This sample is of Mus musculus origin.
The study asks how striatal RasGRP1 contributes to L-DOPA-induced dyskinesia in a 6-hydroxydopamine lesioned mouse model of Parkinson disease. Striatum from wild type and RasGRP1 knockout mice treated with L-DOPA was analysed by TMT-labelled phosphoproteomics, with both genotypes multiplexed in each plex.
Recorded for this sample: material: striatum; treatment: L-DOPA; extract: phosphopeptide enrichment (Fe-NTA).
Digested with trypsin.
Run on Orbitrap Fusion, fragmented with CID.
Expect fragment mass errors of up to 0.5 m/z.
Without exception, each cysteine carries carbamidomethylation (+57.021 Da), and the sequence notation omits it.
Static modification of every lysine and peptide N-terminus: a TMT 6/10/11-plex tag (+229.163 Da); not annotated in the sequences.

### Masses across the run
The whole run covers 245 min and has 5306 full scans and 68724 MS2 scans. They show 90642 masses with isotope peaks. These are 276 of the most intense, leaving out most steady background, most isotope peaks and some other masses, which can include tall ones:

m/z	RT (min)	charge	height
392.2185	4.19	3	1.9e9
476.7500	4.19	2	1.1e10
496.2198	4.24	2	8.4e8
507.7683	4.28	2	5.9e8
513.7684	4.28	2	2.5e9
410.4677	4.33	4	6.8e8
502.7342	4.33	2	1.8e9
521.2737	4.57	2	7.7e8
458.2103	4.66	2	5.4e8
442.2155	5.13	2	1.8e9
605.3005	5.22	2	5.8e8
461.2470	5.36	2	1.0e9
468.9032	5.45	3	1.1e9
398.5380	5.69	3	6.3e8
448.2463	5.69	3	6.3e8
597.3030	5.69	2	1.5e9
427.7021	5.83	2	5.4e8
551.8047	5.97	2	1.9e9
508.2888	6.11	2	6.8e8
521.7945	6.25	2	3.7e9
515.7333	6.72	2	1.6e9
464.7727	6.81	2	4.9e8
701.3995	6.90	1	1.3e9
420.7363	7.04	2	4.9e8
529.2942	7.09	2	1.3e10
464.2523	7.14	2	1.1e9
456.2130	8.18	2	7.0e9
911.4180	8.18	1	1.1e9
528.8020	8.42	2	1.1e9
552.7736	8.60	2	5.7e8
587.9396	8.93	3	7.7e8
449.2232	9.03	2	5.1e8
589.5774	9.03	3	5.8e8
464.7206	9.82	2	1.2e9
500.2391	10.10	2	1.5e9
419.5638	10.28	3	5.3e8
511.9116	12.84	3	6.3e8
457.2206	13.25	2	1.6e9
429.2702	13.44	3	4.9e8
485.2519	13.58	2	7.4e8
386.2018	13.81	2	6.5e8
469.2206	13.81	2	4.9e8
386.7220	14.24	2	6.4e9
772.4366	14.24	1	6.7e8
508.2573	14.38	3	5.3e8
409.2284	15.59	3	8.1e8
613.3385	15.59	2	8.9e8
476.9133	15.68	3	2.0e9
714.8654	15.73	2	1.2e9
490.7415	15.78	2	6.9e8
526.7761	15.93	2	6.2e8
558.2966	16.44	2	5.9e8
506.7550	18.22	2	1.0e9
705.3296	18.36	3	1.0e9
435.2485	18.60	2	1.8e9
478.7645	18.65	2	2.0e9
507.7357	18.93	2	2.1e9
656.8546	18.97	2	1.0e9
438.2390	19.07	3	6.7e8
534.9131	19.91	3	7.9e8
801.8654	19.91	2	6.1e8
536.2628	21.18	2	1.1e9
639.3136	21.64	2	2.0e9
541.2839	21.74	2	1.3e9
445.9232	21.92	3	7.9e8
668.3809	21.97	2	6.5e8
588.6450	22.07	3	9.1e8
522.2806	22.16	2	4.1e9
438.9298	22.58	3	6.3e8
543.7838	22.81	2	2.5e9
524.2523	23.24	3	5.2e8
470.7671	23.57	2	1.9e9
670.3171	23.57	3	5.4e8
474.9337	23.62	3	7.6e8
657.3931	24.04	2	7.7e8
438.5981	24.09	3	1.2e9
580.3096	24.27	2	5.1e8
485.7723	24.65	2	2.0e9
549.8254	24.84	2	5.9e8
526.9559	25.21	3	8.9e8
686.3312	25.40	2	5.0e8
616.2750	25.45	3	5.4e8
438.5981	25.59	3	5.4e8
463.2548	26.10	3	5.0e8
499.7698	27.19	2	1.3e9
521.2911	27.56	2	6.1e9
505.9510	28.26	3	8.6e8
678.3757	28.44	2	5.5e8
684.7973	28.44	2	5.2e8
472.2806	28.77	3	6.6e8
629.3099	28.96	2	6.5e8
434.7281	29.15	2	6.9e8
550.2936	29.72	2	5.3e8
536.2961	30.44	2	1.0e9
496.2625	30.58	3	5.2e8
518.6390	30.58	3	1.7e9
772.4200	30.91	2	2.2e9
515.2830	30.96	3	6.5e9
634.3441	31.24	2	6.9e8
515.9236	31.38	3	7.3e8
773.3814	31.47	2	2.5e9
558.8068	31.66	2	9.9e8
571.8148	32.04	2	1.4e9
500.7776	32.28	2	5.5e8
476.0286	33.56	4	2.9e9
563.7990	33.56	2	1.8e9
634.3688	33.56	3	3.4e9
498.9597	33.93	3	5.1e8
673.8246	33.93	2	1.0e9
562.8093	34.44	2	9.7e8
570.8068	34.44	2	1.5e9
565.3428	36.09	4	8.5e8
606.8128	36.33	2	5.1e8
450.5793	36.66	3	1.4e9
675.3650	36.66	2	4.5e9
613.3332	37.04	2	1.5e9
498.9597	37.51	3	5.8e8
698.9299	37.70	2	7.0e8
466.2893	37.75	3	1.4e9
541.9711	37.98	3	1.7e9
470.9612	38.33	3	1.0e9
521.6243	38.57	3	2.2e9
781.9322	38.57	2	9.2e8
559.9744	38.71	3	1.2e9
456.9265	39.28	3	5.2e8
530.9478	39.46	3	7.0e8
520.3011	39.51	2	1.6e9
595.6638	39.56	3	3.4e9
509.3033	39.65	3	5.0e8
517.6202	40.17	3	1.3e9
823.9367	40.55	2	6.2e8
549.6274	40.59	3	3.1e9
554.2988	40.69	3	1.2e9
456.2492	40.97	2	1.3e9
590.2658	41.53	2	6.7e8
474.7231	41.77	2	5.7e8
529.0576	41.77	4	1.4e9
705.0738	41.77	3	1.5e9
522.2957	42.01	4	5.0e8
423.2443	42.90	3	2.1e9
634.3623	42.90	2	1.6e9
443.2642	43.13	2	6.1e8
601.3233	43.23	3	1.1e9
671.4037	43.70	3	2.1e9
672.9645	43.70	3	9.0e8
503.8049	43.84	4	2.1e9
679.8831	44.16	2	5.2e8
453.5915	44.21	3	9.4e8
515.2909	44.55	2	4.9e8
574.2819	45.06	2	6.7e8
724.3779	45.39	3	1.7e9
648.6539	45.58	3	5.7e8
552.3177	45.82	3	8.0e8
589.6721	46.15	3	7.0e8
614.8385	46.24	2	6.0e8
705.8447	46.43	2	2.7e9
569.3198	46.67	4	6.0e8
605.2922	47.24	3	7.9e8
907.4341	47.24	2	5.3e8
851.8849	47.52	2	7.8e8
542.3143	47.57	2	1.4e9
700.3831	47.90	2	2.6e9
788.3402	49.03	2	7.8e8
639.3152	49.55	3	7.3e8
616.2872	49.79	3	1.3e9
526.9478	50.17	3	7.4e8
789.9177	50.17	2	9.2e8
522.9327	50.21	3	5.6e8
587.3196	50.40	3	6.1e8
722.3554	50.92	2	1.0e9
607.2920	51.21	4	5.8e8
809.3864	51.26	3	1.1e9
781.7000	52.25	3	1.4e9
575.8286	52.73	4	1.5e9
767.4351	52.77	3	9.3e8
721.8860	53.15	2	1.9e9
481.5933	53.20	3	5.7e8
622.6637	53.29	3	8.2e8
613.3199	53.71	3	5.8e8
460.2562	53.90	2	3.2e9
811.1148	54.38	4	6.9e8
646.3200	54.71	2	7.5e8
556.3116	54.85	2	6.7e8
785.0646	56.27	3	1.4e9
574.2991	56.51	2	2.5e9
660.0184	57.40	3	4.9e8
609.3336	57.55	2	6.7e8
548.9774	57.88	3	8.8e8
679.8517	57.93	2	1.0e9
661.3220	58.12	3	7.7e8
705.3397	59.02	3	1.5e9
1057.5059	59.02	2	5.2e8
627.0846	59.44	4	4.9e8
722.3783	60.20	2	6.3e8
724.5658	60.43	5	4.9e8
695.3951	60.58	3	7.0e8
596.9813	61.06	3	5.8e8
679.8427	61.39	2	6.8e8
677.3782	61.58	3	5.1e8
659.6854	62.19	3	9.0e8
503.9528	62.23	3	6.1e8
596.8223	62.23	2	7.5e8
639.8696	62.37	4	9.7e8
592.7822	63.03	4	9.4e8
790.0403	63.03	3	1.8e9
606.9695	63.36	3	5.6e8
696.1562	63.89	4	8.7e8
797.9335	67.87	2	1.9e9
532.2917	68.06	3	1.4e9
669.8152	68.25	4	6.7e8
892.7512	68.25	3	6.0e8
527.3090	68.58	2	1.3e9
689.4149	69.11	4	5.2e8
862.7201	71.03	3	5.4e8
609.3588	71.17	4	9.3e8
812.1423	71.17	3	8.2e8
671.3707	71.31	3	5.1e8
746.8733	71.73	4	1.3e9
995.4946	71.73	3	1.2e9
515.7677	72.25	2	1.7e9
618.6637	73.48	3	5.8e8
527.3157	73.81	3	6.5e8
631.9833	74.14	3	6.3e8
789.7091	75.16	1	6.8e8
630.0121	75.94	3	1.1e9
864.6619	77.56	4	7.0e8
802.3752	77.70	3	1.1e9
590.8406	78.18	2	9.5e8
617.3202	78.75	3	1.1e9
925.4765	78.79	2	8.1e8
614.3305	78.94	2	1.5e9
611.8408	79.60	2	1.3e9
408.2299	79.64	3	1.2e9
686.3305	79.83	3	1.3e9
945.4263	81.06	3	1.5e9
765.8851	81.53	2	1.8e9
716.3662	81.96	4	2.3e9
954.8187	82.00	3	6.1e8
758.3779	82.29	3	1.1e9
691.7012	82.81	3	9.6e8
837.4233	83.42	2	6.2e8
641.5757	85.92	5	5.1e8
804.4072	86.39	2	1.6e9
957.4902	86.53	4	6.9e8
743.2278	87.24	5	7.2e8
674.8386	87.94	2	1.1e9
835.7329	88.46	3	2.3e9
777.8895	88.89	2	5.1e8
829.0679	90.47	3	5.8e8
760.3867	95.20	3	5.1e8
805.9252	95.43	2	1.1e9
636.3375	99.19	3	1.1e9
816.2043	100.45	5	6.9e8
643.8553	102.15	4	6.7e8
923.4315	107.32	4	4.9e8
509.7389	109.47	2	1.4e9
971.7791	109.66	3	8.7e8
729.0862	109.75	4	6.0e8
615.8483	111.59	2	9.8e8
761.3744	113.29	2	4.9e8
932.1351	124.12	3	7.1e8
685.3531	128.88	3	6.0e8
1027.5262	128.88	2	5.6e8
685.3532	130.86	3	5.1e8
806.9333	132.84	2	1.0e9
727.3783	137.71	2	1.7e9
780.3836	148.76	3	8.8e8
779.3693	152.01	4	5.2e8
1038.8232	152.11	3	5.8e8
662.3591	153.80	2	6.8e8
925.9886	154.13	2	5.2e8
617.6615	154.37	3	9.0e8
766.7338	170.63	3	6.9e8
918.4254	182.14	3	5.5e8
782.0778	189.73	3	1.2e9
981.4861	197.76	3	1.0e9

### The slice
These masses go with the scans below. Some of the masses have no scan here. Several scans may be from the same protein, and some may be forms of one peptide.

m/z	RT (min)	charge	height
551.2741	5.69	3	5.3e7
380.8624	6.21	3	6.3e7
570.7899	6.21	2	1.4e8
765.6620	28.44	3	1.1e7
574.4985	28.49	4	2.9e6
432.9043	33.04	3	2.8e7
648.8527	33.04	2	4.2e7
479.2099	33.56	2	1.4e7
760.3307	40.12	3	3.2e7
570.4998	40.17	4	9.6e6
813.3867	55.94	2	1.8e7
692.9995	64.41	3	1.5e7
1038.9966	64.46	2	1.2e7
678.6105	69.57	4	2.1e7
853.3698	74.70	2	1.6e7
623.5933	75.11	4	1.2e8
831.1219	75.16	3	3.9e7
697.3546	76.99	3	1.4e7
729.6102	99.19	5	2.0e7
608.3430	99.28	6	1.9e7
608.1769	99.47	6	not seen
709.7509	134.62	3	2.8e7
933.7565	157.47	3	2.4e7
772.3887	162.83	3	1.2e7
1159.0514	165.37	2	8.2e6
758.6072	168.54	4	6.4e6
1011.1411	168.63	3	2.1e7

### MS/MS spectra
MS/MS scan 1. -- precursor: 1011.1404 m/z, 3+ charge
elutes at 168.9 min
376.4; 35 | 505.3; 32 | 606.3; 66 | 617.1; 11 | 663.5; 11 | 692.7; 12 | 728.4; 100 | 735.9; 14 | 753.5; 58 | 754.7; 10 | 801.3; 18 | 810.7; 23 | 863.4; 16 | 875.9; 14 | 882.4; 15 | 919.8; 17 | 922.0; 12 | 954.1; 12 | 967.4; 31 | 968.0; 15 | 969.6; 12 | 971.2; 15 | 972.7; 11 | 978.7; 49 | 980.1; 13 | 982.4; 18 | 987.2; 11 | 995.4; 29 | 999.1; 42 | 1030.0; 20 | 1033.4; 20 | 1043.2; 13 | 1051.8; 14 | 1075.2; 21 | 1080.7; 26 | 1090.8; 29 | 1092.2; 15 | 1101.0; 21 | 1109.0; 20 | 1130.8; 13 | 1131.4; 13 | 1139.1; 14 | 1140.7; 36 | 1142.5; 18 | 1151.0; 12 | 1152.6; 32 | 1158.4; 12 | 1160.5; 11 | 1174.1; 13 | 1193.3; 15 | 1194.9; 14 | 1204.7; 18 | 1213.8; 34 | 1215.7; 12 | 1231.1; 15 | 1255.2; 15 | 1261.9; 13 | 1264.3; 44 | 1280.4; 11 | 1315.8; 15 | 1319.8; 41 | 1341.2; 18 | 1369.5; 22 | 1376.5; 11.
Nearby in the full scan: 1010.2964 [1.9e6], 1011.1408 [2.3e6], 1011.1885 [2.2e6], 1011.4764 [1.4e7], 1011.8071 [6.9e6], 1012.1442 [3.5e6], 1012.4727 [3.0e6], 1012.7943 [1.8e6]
Peak labels:
728.4 b5
606.3 y3
753.5 y4
978.7 prec-H3PO4^3
1264.3 b21^2
1319.8 b22-H2O^2
376.4 y1
1213.8 b20^2
505.3 y2
1152.6 y18^2
967.4 y6
1080.7 y7
1033.4 b17^2
982.4 y15^2
1204.7 b20-H2O^2
1255.2 b21-H2O^2
882.4 b14^2
Peptide: EPSGQPEDS(ph)PEAETSTLDVFTEK
Assignment confidence: 0.85
From: Phosphofurin acidic cluster sorting protein 2 (Pacs2, Q3V3Q7)

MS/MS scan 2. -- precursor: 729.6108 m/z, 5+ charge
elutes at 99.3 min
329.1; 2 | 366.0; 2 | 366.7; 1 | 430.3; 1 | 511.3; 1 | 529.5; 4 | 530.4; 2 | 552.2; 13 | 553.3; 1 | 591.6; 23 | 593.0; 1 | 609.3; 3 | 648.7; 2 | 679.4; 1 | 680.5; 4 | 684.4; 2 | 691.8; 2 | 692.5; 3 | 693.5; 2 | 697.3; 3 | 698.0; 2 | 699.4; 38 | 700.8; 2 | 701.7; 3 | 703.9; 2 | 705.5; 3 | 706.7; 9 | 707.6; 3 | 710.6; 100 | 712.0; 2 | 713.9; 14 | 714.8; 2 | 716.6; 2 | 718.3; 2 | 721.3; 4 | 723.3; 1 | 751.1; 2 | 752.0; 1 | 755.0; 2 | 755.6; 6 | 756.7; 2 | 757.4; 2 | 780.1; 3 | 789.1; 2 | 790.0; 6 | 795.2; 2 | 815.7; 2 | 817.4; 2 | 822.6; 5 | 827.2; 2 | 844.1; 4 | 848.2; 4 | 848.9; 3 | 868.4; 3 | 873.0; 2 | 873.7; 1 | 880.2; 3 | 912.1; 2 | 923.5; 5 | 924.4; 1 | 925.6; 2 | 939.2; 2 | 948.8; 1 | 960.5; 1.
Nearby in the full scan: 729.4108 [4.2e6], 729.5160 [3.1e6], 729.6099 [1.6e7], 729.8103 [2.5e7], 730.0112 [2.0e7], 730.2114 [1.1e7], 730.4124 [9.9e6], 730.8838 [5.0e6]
Peak labels:
699.4 y16^3
591.6 y9^2
755.6 b5
529.5 b3
756.7 b5+i
530.4 b3+i
Peptide: VTVPEAQAKS(ph)PTAGDKDGPTLPSKPR
Assignment confidence: 0.75
Competing matches: VTVPEAQAKSPT(ph)AGDKDGPTLPSKPR (0.15)
From: Sodium/potassium/calcium exchanger 2 (Slc24a2, Q8BUN9)

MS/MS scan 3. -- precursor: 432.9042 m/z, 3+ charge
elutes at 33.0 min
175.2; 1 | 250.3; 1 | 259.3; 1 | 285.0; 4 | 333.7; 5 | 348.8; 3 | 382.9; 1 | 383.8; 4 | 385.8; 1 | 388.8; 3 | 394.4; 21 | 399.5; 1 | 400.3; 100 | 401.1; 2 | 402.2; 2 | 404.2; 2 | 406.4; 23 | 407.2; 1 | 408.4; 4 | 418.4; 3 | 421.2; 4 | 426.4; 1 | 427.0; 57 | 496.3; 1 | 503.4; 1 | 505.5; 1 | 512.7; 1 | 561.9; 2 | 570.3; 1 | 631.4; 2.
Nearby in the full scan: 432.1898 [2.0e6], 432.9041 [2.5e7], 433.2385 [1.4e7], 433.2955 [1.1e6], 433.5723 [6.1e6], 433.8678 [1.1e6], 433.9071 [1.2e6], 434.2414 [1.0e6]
Peak labels:
400.3 prec-H3PO4^3
427.0 prec-H2O^3
333.7 b3^2
285.0 b3-H3PO4^2
348.8 b4-H3PO4^2
388.8 b4-H2O^2
Peptide: IRS(ph)QTNLR
Assignment confidence: 0.99
From: Isoform 2 of MAP/microtubule affinity-regulating kinase 4 (Mark4, Q8CIP4-2)

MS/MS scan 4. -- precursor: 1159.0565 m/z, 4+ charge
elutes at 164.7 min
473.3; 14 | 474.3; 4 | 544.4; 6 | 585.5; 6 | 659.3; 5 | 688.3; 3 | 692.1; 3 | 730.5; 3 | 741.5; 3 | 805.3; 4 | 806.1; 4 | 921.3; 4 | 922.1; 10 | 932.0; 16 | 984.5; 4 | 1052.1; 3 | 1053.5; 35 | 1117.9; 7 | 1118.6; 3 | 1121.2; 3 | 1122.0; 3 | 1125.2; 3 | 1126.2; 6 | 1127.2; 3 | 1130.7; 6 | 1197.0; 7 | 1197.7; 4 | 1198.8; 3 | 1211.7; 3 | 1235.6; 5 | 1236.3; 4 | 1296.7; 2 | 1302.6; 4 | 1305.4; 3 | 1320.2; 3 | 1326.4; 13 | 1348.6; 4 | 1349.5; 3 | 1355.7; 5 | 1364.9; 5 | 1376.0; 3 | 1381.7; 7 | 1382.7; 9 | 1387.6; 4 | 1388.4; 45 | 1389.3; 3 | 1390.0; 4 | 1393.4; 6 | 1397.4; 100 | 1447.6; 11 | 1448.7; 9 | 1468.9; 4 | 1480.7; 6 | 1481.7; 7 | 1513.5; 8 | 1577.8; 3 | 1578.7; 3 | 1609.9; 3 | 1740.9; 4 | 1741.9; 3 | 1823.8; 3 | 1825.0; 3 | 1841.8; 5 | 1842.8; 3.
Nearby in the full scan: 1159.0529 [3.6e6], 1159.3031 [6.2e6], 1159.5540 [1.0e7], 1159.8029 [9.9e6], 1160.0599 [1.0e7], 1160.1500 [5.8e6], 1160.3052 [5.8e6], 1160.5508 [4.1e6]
Peak labels:
1388.4 y37^3 or y25-NH3^2
1053.5 b8-H3PO4 or y18^2
473.3 y2
1447.6 y26^2
1382.7 b11-H3PO4
1481.7 b11+i
1480.7 b11
544.4 y3
585.5 b3
1235.6 b9-NH3
1841.8 b14
659.3 y4
1740.9 b13
474.3 y2+i
984.5 b7
1825.0 b14-H2O+i
1823.8 b14-H2O
1842.8 b14+i
730.5 y5
Peptide: IELPNSTS(ph)TEVEMTPSSEASEPVQN(deam)GNLSHNIEAADAPK
Assignment confidence: 0.50
Competing matches: IELPNSTS(ph)TEVEMTPSSEASEPVQNGN(deam)LSHNIEAADAPK (0.10); IELPNSTS(ph)TEVEMTPSSEASEPVQNGNLSHNIEAADAPK as its M+1 isotope (0.10); IELPNSTS(ph)TEVEMTPSSEASEPVQNGNLSHN(deam)IEAADAPK (0.05)
From: Sodium/potassium/calcium exchanger 2 (Slc24a2, Q8BUN9), if the peptide is right

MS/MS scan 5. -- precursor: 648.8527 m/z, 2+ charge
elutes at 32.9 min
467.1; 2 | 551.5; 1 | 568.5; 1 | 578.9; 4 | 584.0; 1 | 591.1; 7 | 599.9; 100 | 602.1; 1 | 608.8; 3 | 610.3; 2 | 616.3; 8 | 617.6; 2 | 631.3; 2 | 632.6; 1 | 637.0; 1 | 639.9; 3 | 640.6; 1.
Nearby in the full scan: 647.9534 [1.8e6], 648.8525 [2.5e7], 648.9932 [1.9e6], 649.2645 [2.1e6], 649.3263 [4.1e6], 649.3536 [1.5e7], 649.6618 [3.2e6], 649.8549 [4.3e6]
Peak labels:
599.9 prec-H3PO4^2
639.9 prec-H2O^2
Peptide: IRS(ph)QTNLR
Assignment confidence: 0.55
From: Isoform 2 of MAP/microtubule affinity-regulating kinase 4 (Mark4, Q8CIP4-2), if the peptide is right

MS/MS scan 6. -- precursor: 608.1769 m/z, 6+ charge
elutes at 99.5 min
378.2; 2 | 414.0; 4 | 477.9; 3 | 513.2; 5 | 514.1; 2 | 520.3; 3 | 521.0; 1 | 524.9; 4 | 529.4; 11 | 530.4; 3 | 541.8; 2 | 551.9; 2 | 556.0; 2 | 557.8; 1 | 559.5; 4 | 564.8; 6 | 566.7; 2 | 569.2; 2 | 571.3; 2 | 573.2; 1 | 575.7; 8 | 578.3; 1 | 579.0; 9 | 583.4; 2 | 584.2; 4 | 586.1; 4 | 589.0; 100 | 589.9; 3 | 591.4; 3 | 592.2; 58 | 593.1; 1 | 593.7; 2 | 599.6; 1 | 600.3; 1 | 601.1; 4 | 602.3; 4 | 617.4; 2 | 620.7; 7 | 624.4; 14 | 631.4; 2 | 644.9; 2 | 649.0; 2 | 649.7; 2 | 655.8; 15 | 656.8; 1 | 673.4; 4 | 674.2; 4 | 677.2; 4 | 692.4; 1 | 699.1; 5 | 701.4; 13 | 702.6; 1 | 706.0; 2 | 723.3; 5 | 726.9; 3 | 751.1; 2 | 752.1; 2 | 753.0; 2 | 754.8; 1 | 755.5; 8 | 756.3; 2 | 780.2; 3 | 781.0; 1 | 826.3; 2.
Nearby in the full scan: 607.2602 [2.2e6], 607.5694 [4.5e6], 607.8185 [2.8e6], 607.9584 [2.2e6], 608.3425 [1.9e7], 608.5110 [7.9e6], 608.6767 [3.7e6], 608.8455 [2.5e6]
Peak labels:
592.2 prec-H3PO4^6
529.4 b3
755.5 b5
530.4 b3+i
Peptide: VTVPEAQAKS(ph)PTAGDKDGPTLPSKPR
Assignment confidence: 0.55
Competing matches: VTVPEAQAKSPTAGDKDGPTLPS(ph)KPR (0.15); VTVPEAQAKSPTAGDKDGPT(ph)LPSKPR (0.10); VTVPEAQAKSPT(ph)AGDKDGPTLPSKPR (0.10)
From: Sodium/potassium/calcium exchanger 2 (Slc24a2, Q8BUN9)

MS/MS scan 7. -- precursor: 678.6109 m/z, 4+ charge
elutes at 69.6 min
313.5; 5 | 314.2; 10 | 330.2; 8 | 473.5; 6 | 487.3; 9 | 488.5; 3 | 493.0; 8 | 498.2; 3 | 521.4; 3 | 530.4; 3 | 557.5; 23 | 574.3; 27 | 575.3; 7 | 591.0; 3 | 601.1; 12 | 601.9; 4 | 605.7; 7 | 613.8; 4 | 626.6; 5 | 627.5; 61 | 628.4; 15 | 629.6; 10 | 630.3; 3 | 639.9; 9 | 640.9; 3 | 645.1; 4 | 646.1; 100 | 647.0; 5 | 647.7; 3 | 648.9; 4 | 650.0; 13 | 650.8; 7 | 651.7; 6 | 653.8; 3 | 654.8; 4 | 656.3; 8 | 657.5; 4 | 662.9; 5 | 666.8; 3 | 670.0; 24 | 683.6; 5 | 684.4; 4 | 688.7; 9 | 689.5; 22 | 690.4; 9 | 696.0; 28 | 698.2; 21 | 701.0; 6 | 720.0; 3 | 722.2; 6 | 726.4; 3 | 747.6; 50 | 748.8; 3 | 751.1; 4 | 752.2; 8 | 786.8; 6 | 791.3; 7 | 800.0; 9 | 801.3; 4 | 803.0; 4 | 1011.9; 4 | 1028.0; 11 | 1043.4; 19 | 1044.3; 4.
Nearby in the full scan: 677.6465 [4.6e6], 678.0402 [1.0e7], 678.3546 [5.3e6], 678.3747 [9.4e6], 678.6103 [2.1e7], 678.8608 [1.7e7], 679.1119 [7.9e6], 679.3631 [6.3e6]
Peak labels:
627.5 y4
747.6 b14-H2O^2
1043.4 b17^2
628.4 y4+i
601.1 y7^2
314.2 y4^2
800.0 b15^2
330.2 a1
530.4 y3
521.4 b10-H3PO4^2
Peptide: QASGPSS(ph)SGAATTVSEKPGPK
Assignment confidence: 0.30
Competing matches: QASGPSSS(ph)GAATTVSEKPGPK (0.25); QAS(ph)GPSSSGAATTVSEKPGPK (0.25); QASGPS(ph)SSGAATTVSEKPGPK (0.15)
From: CAP-Gly domain-containing linker protein 2 (Clip2, Q9Z0H8)

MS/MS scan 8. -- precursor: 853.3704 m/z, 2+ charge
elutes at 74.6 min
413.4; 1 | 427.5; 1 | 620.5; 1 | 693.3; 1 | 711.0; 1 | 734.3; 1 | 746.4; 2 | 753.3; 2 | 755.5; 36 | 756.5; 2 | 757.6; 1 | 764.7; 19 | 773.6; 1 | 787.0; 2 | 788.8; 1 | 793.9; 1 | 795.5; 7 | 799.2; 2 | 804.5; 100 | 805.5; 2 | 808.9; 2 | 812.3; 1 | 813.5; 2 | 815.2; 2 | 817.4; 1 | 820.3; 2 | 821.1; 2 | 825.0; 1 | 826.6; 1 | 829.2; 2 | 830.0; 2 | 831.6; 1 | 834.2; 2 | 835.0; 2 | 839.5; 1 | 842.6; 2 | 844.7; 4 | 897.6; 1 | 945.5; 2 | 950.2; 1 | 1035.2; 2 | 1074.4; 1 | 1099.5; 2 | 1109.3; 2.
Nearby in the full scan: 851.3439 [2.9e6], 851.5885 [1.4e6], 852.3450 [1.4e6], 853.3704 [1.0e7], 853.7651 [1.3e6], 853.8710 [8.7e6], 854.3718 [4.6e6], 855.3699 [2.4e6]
Peak labels:
804.5 prec-H3PO4^2
Peptide: GGS(ph)SASLHNS(ph)LMR
Assignment confidence: 0.25
Competing matches: GGS(ph)SAS(ph)LHNSLMR (0.10); GGSS(ph)ASLHNS(ph)LMR (0.10); GGSSAS(ph)LHNS(ph)LMR (0.05)
From: Sodium/potassium/calcium exchanger 2 (Slc24a2, Q8BUN9), if the peptide is right

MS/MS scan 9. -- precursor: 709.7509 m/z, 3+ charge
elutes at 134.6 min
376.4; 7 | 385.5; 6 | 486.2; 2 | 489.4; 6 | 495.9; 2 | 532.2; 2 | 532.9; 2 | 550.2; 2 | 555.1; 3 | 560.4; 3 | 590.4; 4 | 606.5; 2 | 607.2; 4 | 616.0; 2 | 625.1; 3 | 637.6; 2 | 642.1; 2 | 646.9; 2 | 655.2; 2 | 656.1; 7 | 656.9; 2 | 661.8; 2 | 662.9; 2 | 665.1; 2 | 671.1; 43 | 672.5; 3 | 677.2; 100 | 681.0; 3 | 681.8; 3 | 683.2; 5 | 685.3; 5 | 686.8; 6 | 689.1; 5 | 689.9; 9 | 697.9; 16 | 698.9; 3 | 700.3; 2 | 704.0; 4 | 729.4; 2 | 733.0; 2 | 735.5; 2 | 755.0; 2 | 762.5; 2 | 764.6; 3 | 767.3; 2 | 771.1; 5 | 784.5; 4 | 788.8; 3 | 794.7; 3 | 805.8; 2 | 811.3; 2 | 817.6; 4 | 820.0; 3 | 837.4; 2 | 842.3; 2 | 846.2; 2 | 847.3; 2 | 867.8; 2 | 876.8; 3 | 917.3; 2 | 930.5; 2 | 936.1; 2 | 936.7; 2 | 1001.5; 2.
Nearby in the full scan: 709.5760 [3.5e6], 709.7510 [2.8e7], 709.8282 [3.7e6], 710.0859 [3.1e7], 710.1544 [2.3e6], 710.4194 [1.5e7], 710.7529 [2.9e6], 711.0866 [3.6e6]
Peak labels:
677.2 prec-H3PO4^3
671.1 b9-H3PO4^2
376.4 y1
385.5 b3-H3PO4^2
489.4 y2
817.6 y5
607.2 b8-H3PO4^2
820.0 b11^2
560.4 y3
735.5 b10-H3PO4^2
930.5 y6
Peptide: KIS(ph)GTTALQEALK
Assignment confidence: 0.55
Competing matches: KISGTT(ph)ALQEALK (0.30); KISGT(ph)TALQEALK (0.15)
From: CAP-Gly domain-containing linker protein 2 (Clip2, Q9Z0H8) (or a close relative)

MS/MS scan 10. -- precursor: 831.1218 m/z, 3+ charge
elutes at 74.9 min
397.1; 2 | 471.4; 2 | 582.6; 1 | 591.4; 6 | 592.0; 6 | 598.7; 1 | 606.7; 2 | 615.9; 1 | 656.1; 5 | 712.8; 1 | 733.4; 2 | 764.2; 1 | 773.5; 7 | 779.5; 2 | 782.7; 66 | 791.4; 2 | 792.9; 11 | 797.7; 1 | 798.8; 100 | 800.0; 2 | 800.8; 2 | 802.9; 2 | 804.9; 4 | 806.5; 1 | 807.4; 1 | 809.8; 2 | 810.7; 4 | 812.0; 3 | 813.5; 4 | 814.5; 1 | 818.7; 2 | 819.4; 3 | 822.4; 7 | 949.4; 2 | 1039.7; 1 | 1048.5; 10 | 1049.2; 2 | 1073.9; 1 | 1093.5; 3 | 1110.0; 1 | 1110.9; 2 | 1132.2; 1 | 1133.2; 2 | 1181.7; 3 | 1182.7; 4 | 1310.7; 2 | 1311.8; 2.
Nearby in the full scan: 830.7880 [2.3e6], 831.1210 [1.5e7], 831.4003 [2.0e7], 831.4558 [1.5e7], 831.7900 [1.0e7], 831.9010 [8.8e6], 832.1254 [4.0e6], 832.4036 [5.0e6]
Peak labels:
798.8 prec-H3PO4^3
1048.5 y16^2
591.4 y9^2
656.1 b8^2
813.5 y5
1181.7 y9
1310.7 b8
1311.8 b8+i
814.5 y5+i
Peptide: S(ph)PTAGDKDGPTLPSKPR
Assignment confidence: 0.85
Competing matches: SPT(ph)AGDKDGPTLPSKPR (0.05)
From: Sodium/potassium/calcium exchanger 2 (Slc24a2, Q8BUN9)

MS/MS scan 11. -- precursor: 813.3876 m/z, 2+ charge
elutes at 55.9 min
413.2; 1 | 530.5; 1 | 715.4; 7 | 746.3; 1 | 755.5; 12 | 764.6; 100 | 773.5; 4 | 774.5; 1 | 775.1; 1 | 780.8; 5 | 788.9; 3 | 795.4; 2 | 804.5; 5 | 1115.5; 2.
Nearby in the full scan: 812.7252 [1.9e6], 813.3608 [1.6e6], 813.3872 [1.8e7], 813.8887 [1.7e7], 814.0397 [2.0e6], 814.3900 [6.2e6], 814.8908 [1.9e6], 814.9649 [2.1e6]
Peak labels:
764.6 prec-H3PO4^2
804.5 prec-H2O^2
1115.5 y10
413.2 b3-H3PO4
Peptide: GGS(ph)SASLHNSLMR
Assignment confidence: 0.50
From: Sodium/potassium/calcium exchanger 2 (Slc24a2, Q8BUN9), if the peptide is right

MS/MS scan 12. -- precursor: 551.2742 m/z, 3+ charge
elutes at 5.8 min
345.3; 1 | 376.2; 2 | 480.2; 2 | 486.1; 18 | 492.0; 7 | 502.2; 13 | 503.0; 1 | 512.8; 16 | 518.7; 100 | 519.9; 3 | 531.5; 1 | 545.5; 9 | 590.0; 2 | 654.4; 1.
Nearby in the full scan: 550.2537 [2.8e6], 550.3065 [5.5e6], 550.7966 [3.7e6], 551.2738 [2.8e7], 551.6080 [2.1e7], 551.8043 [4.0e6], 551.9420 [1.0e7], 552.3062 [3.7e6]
Peak labels:
518.7 prec-H3PO4^3
486.1 y8^2
545.5 prec-H2O^3
Peptide: NQPLMEPLS(ph)ASR
Assignment confidence: 0.30
Competing matches: NQPLMEPLSAS(ph)R (0.30)
From: Uncharacterized protein (1700122O11Rik, Q9D996), if the peptide is right

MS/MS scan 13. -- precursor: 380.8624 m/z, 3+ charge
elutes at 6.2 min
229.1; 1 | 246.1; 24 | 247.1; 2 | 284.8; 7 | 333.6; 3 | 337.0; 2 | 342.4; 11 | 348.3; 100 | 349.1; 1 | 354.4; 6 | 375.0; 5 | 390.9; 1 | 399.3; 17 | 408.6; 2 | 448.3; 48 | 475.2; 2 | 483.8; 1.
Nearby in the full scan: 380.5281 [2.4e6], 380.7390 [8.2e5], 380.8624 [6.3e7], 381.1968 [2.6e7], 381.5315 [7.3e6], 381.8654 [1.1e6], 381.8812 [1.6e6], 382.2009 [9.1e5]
Peak labels:
348.3 prec-H3PO4^3
448.3 b5^2
246.1 y2
399.3 b5-H3PO4^2
284.8 b3-H3PO4^2
375.0 prec-H2O^3
333.6 b3^2
Peptide: RVT(ph)NDAR
Assignment confidence: 0.98
From: Synaptosomal-associated protein 25 (Snap25, P60879)

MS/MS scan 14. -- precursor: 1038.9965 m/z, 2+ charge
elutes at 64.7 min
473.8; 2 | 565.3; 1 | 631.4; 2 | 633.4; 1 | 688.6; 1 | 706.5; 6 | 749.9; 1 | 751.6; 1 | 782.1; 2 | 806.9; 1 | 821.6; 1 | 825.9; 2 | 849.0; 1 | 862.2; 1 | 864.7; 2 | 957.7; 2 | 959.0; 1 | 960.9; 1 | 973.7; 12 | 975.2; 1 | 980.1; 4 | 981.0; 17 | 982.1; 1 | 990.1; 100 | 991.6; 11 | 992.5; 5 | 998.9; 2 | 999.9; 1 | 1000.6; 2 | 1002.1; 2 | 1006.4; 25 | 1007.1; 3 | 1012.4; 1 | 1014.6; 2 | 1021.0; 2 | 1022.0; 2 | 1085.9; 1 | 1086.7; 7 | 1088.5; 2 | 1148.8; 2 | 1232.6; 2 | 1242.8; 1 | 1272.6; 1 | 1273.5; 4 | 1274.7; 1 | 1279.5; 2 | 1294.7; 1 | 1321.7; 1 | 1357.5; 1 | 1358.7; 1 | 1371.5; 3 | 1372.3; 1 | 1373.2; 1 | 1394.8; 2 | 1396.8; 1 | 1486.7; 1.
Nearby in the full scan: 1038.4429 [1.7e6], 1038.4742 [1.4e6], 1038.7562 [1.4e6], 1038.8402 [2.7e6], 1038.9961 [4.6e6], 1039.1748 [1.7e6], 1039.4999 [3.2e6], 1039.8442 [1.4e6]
Peak labels:
990.1 prec-H3PO4^2
706.5 y5
1273.5 b11-H3PO4
1371.5 b11
1279.5 y11
1372.3 b11+i
1274.7 b11-H3PO4+i
Peptide: TGNES(ph)GSNLSDSGSVK
Assignment confidence: 0.60
Competing matches: TGNESGSNLS(ph)DSGSVK (0.15); TGNESGS(ph)NLSDSGSVK (0.10)
From: CAP-Gly domain-containing linker protein 2 (Clip2, Q9Z0H8)

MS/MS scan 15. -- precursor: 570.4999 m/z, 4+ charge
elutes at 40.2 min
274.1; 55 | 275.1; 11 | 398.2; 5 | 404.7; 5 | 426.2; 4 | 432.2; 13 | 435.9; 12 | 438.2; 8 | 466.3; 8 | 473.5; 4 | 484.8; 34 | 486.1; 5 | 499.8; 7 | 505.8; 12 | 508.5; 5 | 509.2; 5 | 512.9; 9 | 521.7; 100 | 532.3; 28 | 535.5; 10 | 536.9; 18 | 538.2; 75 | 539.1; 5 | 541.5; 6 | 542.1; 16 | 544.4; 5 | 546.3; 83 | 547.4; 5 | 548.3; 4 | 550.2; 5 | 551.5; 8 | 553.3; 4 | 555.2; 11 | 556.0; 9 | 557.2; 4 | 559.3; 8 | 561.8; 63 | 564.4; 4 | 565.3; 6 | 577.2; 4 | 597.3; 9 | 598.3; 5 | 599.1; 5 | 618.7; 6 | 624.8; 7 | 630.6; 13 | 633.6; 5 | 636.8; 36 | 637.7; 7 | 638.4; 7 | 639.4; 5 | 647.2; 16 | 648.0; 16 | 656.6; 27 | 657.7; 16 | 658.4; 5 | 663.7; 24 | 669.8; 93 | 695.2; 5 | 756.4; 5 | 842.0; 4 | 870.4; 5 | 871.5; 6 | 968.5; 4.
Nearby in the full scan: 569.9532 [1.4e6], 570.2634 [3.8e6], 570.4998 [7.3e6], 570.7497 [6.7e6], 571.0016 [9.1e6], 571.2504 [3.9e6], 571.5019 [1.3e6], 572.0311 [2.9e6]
Peak labels:
546.3 prec-H3PO4^4
561.8 y14^3
274.1 y2
636.8 b15-H3PO4^3
484.8 y8^2
656.6 b9^2
647.2 y11^2 or b9-H2O^2
435.9 y8-H3PO4^2
535.5 y9^2
597.3 b3
756.4 y6
870.4 y8-H3PO4
658.4 y6-H3PO4
842.0 y14^2
Peptide: VMHTQCHSTPDS(ph)AEDVR
Assignment confidence: 0.95
From: Alpha-2-HS-glycoprotein (Ahsg, P29699)

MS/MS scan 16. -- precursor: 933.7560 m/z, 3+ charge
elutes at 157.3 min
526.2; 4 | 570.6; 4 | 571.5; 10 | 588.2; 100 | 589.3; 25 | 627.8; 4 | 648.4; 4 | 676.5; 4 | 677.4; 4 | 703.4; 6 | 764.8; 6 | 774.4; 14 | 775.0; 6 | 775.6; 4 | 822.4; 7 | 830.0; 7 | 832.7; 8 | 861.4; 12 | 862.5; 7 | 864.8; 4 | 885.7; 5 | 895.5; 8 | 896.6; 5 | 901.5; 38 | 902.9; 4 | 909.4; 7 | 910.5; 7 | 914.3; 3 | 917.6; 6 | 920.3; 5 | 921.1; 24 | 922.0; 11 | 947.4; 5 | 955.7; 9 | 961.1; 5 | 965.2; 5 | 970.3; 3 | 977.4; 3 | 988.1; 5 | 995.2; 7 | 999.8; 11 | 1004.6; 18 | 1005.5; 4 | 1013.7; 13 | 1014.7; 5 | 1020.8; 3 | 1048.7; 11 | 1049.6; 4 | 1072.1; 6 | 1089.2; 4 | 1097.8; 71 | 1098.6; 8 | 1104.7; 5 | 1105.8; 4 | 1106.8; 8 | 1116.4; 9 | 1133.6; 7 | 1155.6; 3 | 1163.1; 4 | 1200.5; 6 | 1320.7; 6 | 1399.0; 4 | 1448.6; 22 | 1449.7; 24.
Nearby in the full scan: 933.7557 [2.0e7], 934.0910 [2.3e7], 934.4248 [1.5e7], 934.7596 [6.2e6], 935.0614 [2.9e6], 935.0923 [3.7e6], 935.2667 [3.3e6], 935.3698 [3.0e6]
Peak labels:
588.2 y5
1097.8 b17-H2O^2
901.5 prec-H3PO4^3
589.3 y5+i
1449.7 b11+i
921.1 b15-H3PO4^2
1448.6 b11
1004.6 b16-H2O^2
774.4 y6
1013.7 b16^2
861.4 y7
1048.7 y17^2
571.5 y9^2
830.0 b13^2
862.5 y7+i
703.4 b5
1320.7 b10
676.5 y11^2
Peptide: ATETAEEEDDQPLS(ph)LSWPTNTR
Assignment confidence: 0.85
From: Sodium/potassium/calcium exchanger 2 (Slc24a2, Q8BUN9)

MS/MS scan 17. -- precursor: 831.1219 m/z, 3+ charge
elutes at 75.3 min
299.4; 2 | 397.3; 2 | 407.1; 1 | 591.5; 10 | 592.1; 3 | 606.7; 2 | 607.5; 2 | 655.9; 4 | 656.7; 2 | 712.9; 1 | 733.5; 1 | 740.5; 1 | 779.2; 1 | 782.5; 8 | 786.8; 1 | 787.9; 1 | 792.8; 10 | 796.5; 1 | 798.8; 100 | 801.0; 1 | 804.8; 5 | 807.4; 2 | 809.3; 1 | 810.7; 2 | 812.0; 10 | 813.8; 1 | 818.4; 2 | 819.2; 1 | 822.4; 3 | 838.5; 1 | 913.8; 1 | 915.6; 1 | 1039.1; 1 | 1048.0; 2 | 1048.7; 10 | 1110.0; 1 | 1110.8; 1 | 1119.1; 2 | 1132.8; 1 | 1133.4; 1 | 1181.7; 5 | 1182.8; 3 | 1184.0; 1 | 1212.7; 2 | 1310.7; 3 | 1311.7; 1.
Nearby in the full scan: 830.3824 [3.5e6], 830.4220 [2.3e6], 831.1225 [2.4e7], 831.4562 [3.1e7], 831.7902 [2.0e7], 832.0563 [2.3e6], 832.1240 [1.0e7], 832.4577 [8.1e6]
Same precursor as scan 10 and at about the same time. The peaks in common include scan 10's b8, b8^2, y9 and y9^2.
Peak labels:
798.8 prec-H3PO4^3
591.5 y9^2
1181.7 y9
655.9 b8^2
1182.8 y9+i
1310.7 b8
606.7 b8-H3PO4^2
1212.7 b8-H3PO4
1311.7 b8+i
Peptide: S(ph)PTAGDKDGPTLPSKPR
Assignment confidence: 0.90
From: Sodium/potassium/calcium exchanger 2 (Slc24a2, Q8BUN9)

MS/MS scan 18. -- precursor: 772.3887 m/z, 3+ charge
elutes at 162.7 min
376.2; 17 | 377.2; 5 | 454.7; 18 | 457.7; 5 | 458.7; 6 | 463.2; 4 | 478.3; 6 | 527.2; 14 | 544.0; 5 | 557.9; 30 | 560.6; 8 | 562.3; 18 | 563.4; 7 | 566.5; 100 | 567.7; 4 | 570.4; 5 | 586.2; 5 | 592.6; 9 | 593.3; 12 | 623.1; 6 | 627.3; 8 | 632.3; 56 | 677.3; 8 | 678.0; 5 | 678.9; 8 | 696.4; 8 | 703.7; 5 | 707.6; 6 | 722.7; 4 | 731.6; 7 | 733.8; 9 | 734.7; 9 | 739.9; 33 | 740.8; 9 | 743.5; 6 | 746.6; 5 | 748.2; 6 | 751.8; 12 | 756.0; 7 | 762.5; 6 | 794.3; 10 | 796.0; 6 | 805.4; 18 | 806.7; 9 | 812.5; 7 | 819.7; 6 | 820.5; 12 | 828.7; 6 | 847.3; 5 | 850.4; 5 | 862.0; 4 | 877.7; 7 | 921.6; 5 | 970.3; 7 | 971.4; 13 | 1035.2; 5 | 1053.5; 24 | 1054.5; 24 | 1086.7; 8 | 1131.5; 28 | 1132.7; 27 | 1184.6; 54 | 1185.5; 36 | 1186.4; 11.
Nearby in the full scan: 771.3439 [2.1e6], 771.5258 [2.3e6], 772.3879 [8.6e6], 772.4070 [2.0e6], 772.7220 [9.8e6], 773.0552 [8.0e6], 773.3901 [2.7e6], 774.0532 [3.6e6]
Peak labels:
566.5 y7^2
632.3 y8^2 or b9-H2O^2
1184.6 b8
1185.5 b8+i
739.9 prec-H3PO4^3
1131.5 y7
1053.5 b7
805.4 y4
562.3 y2
376.2 y1
527.2 b7^2
794.3 b5-H2O
592.6 b9-H3PO4^2 or b8^2
627.3 b4-H3PO4
677.3 y3
812.5 b5
563.4 y2+i
756.0 b11^2
478.3 b7-H3PO4^2
796.0 y11^2
921.6 b14-H3PO4^2
377.2 y1+i
Peptide: SQS(ph)LSLQMPTQQDWK
Assignment confidence: 0.45
Competing matches: S(ph)QSLSLQMPTQQDWK (0.40); SQSLS(ph)LQMPTQQDWK (0.15)
From: AMP deaminase 3 (Ampd3, O08739)

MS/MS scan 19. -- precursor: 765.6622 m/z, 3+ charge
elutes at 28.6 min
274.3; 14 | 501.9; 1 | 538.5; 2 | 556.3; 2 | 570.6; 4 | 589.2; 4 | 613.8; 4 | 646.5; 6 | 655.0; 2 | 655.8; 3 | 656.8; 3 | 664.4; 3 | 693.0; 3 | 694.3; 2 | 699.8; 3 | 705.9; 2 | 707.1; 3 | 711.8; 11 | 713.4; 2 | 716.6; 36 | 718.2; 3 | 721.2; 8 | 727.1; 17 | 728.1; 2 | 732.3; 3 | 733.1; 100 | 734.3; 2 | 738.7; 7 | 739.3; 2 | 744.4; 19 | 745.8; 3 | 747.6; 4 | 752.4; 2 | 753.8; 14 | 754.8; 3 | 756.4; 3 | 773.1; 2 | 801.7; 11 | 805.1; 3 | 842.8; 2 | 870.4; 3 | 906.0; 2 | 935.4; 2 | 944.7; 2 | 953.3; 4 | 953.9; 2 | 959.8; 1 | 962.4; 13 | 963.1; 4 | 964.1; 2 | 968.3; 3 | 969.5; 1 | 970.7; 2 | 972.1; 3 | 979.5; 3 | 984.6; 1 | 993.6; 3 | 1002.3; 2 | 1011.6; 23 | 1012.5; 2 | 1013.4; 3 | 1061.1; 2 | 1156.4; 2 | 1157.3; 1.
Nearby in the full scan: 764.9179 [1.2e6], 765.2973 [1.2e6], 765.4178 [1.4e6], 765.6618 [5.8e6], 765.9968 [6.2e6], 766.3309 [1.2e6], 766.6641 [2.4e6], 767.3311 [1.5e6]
Relative to scan 15, this peptide measures about 15.99 Da heavier. The peaks in common include scan 15's y2 and y6. Moved by the same mass, divided by the ion's charge: scan 15's b9^2 to 664.4.
Peak labels:
733.1 prec-H3PO4^3
1011.6 b15^2
727.1 y12^2
274.3 y2
962.4 b15-H3PO4^2
613.8 b8^2
756.4 y6
805.1 b12-H3PO4^2
664.4 b9^2
968.3 y8
Peptide: VM(ox)HTQCHSTPDS(ph)AEDVR
Assignment confidence: 0.98
From: Alpha-2-HS-glycoprotein (Ahsg, P29699)

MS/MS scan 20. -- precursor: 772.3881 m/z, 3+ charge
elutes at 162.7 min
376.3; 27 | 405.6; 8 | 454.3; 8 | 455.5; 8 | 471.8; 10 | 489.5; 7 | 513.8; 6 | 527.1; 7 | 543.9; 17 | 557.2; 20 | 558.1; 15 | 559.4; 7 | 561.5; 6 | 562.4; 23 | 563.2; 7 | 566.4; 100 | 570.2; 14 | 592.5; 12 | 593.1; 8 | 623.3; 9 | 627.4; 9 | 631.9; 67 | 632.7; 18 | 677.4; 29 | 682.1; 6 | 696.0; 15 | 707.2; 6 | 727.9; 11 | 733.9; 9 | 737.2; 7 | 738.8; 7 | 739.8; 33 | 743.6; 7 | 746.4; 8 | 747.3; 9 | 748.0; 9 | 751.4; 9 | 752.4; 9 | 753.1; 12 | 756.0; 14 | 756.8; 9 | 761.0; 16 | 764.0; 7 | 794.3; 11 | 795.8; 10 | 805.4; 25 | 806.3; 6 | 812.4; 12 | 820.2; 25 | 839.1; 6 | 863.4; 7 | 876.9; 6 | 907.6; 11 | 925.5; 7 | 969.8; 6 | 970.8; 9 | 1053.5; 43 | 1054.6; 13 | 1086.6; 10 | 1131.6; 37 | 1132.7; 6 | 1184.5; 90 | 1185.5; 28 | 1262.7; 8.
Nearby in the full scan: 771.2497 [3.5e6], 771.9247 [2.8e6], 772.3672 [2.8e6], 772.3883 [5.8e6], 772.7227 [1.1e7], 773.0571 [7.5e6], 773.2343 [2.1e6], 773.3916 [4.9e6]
Peak labels:
566.4 y7^2
1184.5 b8
631.9 y8^2
1053.5 b7
1131.6 y7
739.8 prec-H3PO4^3
677.4 y3
1185.5 b8+i
376.3 y1
820.2 b12^2
805.4 y4
562.4 y2
543.9 b8-H3PO4^2
696.0 y9^2
756.0 b11^2
1054.6 b7+i
592.5 b9-H3PO4^2
812.4 b5
794.3 b5-H2O
795.8 y11^2
1086.6 b8-H3PO4
970.8 b14^2
627.4 b4-H3PO4
593.1 b8^2
1262.7 y8
925.5 b6
563.2 y2+i
1132.7 y7+i
806.3 y4+i
Peptide: SQS(ph)LSLQMPTQQDWK
Assignment confidence: 0.65
Competing matches: S(ph)QSLSLQMPTQQDWK (0.30)
From: AMP deaminase 3 (Ampd3, O08739)

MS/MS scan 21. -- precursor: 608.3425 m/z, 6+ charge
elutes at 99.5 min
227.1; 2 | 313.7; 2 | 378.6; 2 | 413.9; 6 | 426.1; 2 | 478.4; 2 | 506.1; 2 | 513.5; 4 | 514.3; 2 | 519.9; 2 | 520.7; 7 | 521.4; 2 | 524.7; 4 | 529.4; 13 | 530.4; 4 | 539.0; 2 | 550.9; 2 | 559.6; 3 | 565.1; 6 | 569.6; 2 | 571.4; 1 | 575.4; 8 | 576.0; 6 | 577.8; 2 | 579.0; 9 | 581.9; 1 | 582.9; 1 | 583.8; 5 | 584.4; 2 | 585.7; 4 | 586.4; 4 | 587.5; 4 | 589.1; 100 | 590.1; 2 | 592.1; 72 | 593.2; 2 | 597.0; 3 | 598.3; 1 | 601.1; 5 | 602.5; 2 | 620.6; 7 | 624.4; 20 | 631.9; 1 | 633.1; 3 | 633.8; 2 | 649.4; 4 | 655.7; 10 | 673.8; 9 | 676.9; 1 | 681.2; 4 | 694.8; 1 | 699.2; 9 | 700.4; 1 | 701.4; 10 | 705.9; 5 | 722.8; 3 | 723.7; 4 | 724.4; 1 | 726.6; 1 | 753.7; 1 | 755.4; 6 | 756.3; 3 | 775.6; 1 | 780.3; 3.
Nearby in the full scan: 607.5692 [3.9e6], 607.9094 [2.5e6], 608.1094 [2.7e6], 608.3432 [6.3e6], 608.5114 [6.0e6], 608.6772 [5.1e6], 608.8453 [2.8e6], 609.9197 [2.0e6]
Peak labels:
592.1 prec-H3PO4^6
529.4 b3
699.2 y16^3
755.4 b5
530.4 b3+i
756.3 b5+i
Peptide: VTVPEAQAKS(ph)PTAGDKDGPTLPSKPR as its M+1 isotope
Assignment confidence: 0.20
Competing matches: VTVPEAQAKSPTAGDKDGPTLPS(ph)KPR as its M+1 isotope (0.10)
From: Sodium/potassium/calcium exchanger 2 (Slc24a2, Q8BUN9), if the peptide is right

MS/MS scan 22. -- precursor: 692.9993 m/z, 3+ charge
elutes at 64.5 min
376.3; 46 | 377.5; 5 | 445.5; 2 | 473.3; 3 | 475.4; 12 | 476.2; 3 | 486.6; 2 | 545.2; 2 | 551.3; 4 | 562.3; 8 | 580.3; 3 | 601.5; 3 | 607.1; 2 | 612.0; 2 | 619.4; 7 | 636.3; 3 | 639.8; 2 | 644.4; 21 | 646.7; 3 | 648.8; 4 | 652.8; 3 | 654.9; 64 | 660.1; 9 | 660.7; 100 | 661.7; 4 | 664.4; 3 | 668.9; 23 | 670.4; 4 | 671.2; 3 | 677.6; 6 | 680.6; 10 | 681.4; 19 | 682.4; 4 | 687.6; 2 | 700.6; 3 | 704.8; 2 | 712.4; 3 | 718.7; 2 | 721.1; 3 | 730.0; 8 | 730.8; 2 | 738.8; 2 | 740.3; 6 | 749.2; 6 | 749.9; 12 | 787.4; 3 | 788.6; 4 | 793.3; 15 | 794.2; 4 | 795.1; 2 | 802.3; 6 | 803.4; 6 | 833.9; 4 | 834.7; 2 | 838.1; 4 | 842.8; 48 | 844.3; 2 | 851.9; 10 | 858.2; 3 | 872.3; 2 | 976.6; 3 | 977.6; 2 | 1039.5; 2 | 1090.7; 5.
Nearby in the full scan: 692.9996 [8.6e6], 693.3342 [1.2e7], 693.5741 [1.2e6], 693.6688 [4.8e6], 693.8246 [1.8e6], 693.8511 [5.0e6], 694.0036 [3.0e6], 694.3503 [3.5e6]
Peak labels:
660.7 prec-H3PO4^3
842.8 b15-H2O^2
376.3 y1
793.3 b14-H2O^2 or b14-NH3^2
475.4 y2
680.6 y11^2 or b12-H3PO4^2
730.0 b12^2
562.3 y3
619.4 y4
377.5 y1+i
551.3 y8^2
476.2 y2+i
Peptide: TGNESGSNLS(ph)DSGSVK
Assignment confidence: 0.50
Competing matches: TGNESGSNLSDS(ph)GSVK (0.45)
From: CAP-Gly domain-containing linker protein 2 (Clip2, Q9Z0H8)

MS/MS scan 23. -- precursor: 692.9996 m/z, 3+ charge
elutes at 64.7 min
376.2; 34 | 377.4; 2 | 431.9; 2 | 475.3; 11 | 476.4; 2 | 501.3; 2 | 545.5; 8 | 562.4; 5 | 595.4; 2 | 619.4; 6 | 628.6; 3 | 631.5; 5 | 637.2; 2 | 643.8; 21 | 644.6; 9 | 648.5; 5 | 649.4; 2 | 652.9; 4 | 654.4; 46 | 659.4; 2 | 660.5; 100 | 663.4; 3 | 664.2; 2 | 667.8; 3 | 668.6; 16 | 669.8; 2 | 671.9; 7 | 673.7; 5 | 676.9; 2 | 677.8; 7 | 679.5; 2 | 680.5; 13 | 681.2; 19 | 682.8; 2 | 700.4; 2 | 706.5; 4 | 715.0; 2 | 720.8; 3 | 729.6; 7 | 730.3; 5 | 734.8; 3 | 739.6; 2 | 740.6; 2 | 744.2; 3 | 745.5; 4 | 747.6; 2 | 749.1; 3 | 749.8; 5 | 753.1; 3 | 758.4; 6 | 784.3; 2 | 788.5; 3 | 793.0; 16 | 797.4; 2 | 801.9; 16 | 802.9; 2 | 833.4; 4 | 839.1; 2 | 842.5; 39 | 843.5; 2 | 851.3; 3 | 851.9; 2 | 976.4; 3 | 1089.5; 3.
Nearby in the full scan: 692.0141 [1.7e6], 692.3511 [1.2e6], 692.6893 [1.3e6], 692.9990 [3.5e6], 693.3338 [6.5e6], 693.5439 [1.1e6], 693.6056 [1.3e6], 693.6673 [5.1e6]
Peak labels:
660.5 prec-H3PO4^3
842.5 b15-H2O^2
376.2 y1
681.2 b12-H3PO4^2
801.9 b14^2
793.0 b14-H2O^2
680.5 y11^2
475.3 y2
619.4 y4
562.4 y3
706.5 y5
1089.5 b9
788.5 y13^2
976.4 b8
739.6 y13-H3PO4^2
377.4 y1+i
476.4 y2+i
Peptide: TGNESGSNLS(ph)DSGSVK
Assignment confidence: 0.95
From: CAP-Gly domain-containing linker protein 2 (Clip2, Q9Z0H8)

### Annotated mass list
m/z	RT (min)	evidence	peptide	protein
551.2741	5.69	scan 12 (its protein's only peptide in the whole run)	NQPLMEPLS(ph)ASR (only a guess)	Uncharacterized protein (Q9D996), if the peptide is right (rests on one peptide)
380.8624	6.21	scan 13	RVT(ph)NDAR	Snap25
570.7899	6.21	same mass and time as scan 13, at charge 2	RVT(ph)NDAR	Snap25
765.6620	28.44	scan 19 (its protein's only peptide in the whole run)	VM(ox)HTQCHSTPDS(ph)AEDVR	Ahsg (rests on one peptide)
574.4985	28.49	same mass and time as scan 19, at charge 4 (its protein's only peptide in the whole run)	VM(ox)HTQCHSTPDS(ph)AEDVR	Ahsg (rests on one peptide)
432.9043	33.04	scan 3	IRS(ph)QTNLR	Mark4
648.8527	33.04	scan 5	IRS(ph)QTNLR (uncertain)	Mark4, if the peptide is right
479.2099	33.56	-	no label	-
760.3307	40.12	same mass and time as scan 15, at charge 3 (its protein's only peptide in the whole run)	VMHTQCHSTPDS(ph)AEDVR	Ahsg (rests on one peptide)
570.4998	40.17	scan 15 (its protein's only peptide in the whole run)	VMHTQCHSTPDS(ph)AEDVR	Ahsg (rests on one peptide)
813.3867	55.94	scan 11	GGS(ph)SASLHNSLMR (uncertain)	Slc24a2, if the peptide is right
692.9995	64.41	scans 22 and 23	TGNESGSNLS(ph)DSGSVK	Clip2
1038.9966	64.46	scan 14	TGNES(ph)GSNLSDSGSVK (site uncertain)	Clip2
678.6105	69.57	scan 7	QASGPSS(ph)SGAATTVSEKPGPK (site uncertain)	Clip2
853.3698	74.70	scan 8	GGS(ph)SASLHNS(ph)LMR (only a guess)	Slc24a2, if the peptide is right
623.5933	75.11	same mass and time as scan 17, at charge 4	S(ph)PTAGDKDGPTLPSKPR	Slc24a2
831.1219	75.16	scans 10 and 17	S(ph)PTAGDKDGPTLPSKPR	Slc24a2
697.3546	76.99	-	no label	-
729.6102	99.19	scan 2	VTVPEAQAKS(ph)PTAGDKDGPTLPSKPR (site uncertain)	Slc24a2
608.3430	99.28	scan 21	VTVPEAQAKS(ph)PTAGDKDGPTLPSKPR as its M+1 isotope (only a guess)	Slc24a2, if the peptide is right
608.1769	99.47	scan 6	VTVPEAQAKS(ph)PTAGDKDGPTLPSKPR (site uncertain)	Slc24a2
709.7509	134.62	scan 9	KIS(ph)GTTALQEALK (site uncertain)	Clip2 (or a close relative)
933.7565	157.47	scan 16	ATETAEEEDDQPLS(ph)LSWPTNTR	Slc24a2
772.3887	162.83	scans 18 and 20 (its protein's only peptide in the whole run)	SQS(ph)LSLQMPTQQDWK (site uncertain)	Ampd3 (rests on one peptide)
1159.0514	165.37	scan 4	IELPNSTS(ph)TEVEMTPSSEASEPVQN(deam)GNLSHNIEAADAPK (uncertain)	Slc24a2, if the peptide is right
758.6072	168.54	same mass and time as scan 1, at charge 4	EPSGQPEDS(ph)PEAETSTLDVFTEK	Pacs2
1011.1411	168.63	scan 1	EPSGQPEDS(ph)PEAETSTLDVFTEK	Pacs2

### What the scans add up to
- Scans 2, 6, 10, 16 and 17: 3 peptides of Sodium/potassium/calcium exchanger 2 (Slc24a2, Q8BUN9). These scans cover residues 303-328 and 452-473 of its 666 residues. Scans 4, 8, 11 and 21 may belong here too.
- Scans 7, 9, 14, 22 and 23: 3 peptides of CAP-Gly domain-containing linker protein 2 (Clip2, Q9Z0H8). These scans cover residues 48-68, 199-214 and 351-363 of its 1047 residues. 1 of the peptides could also come from a close relative.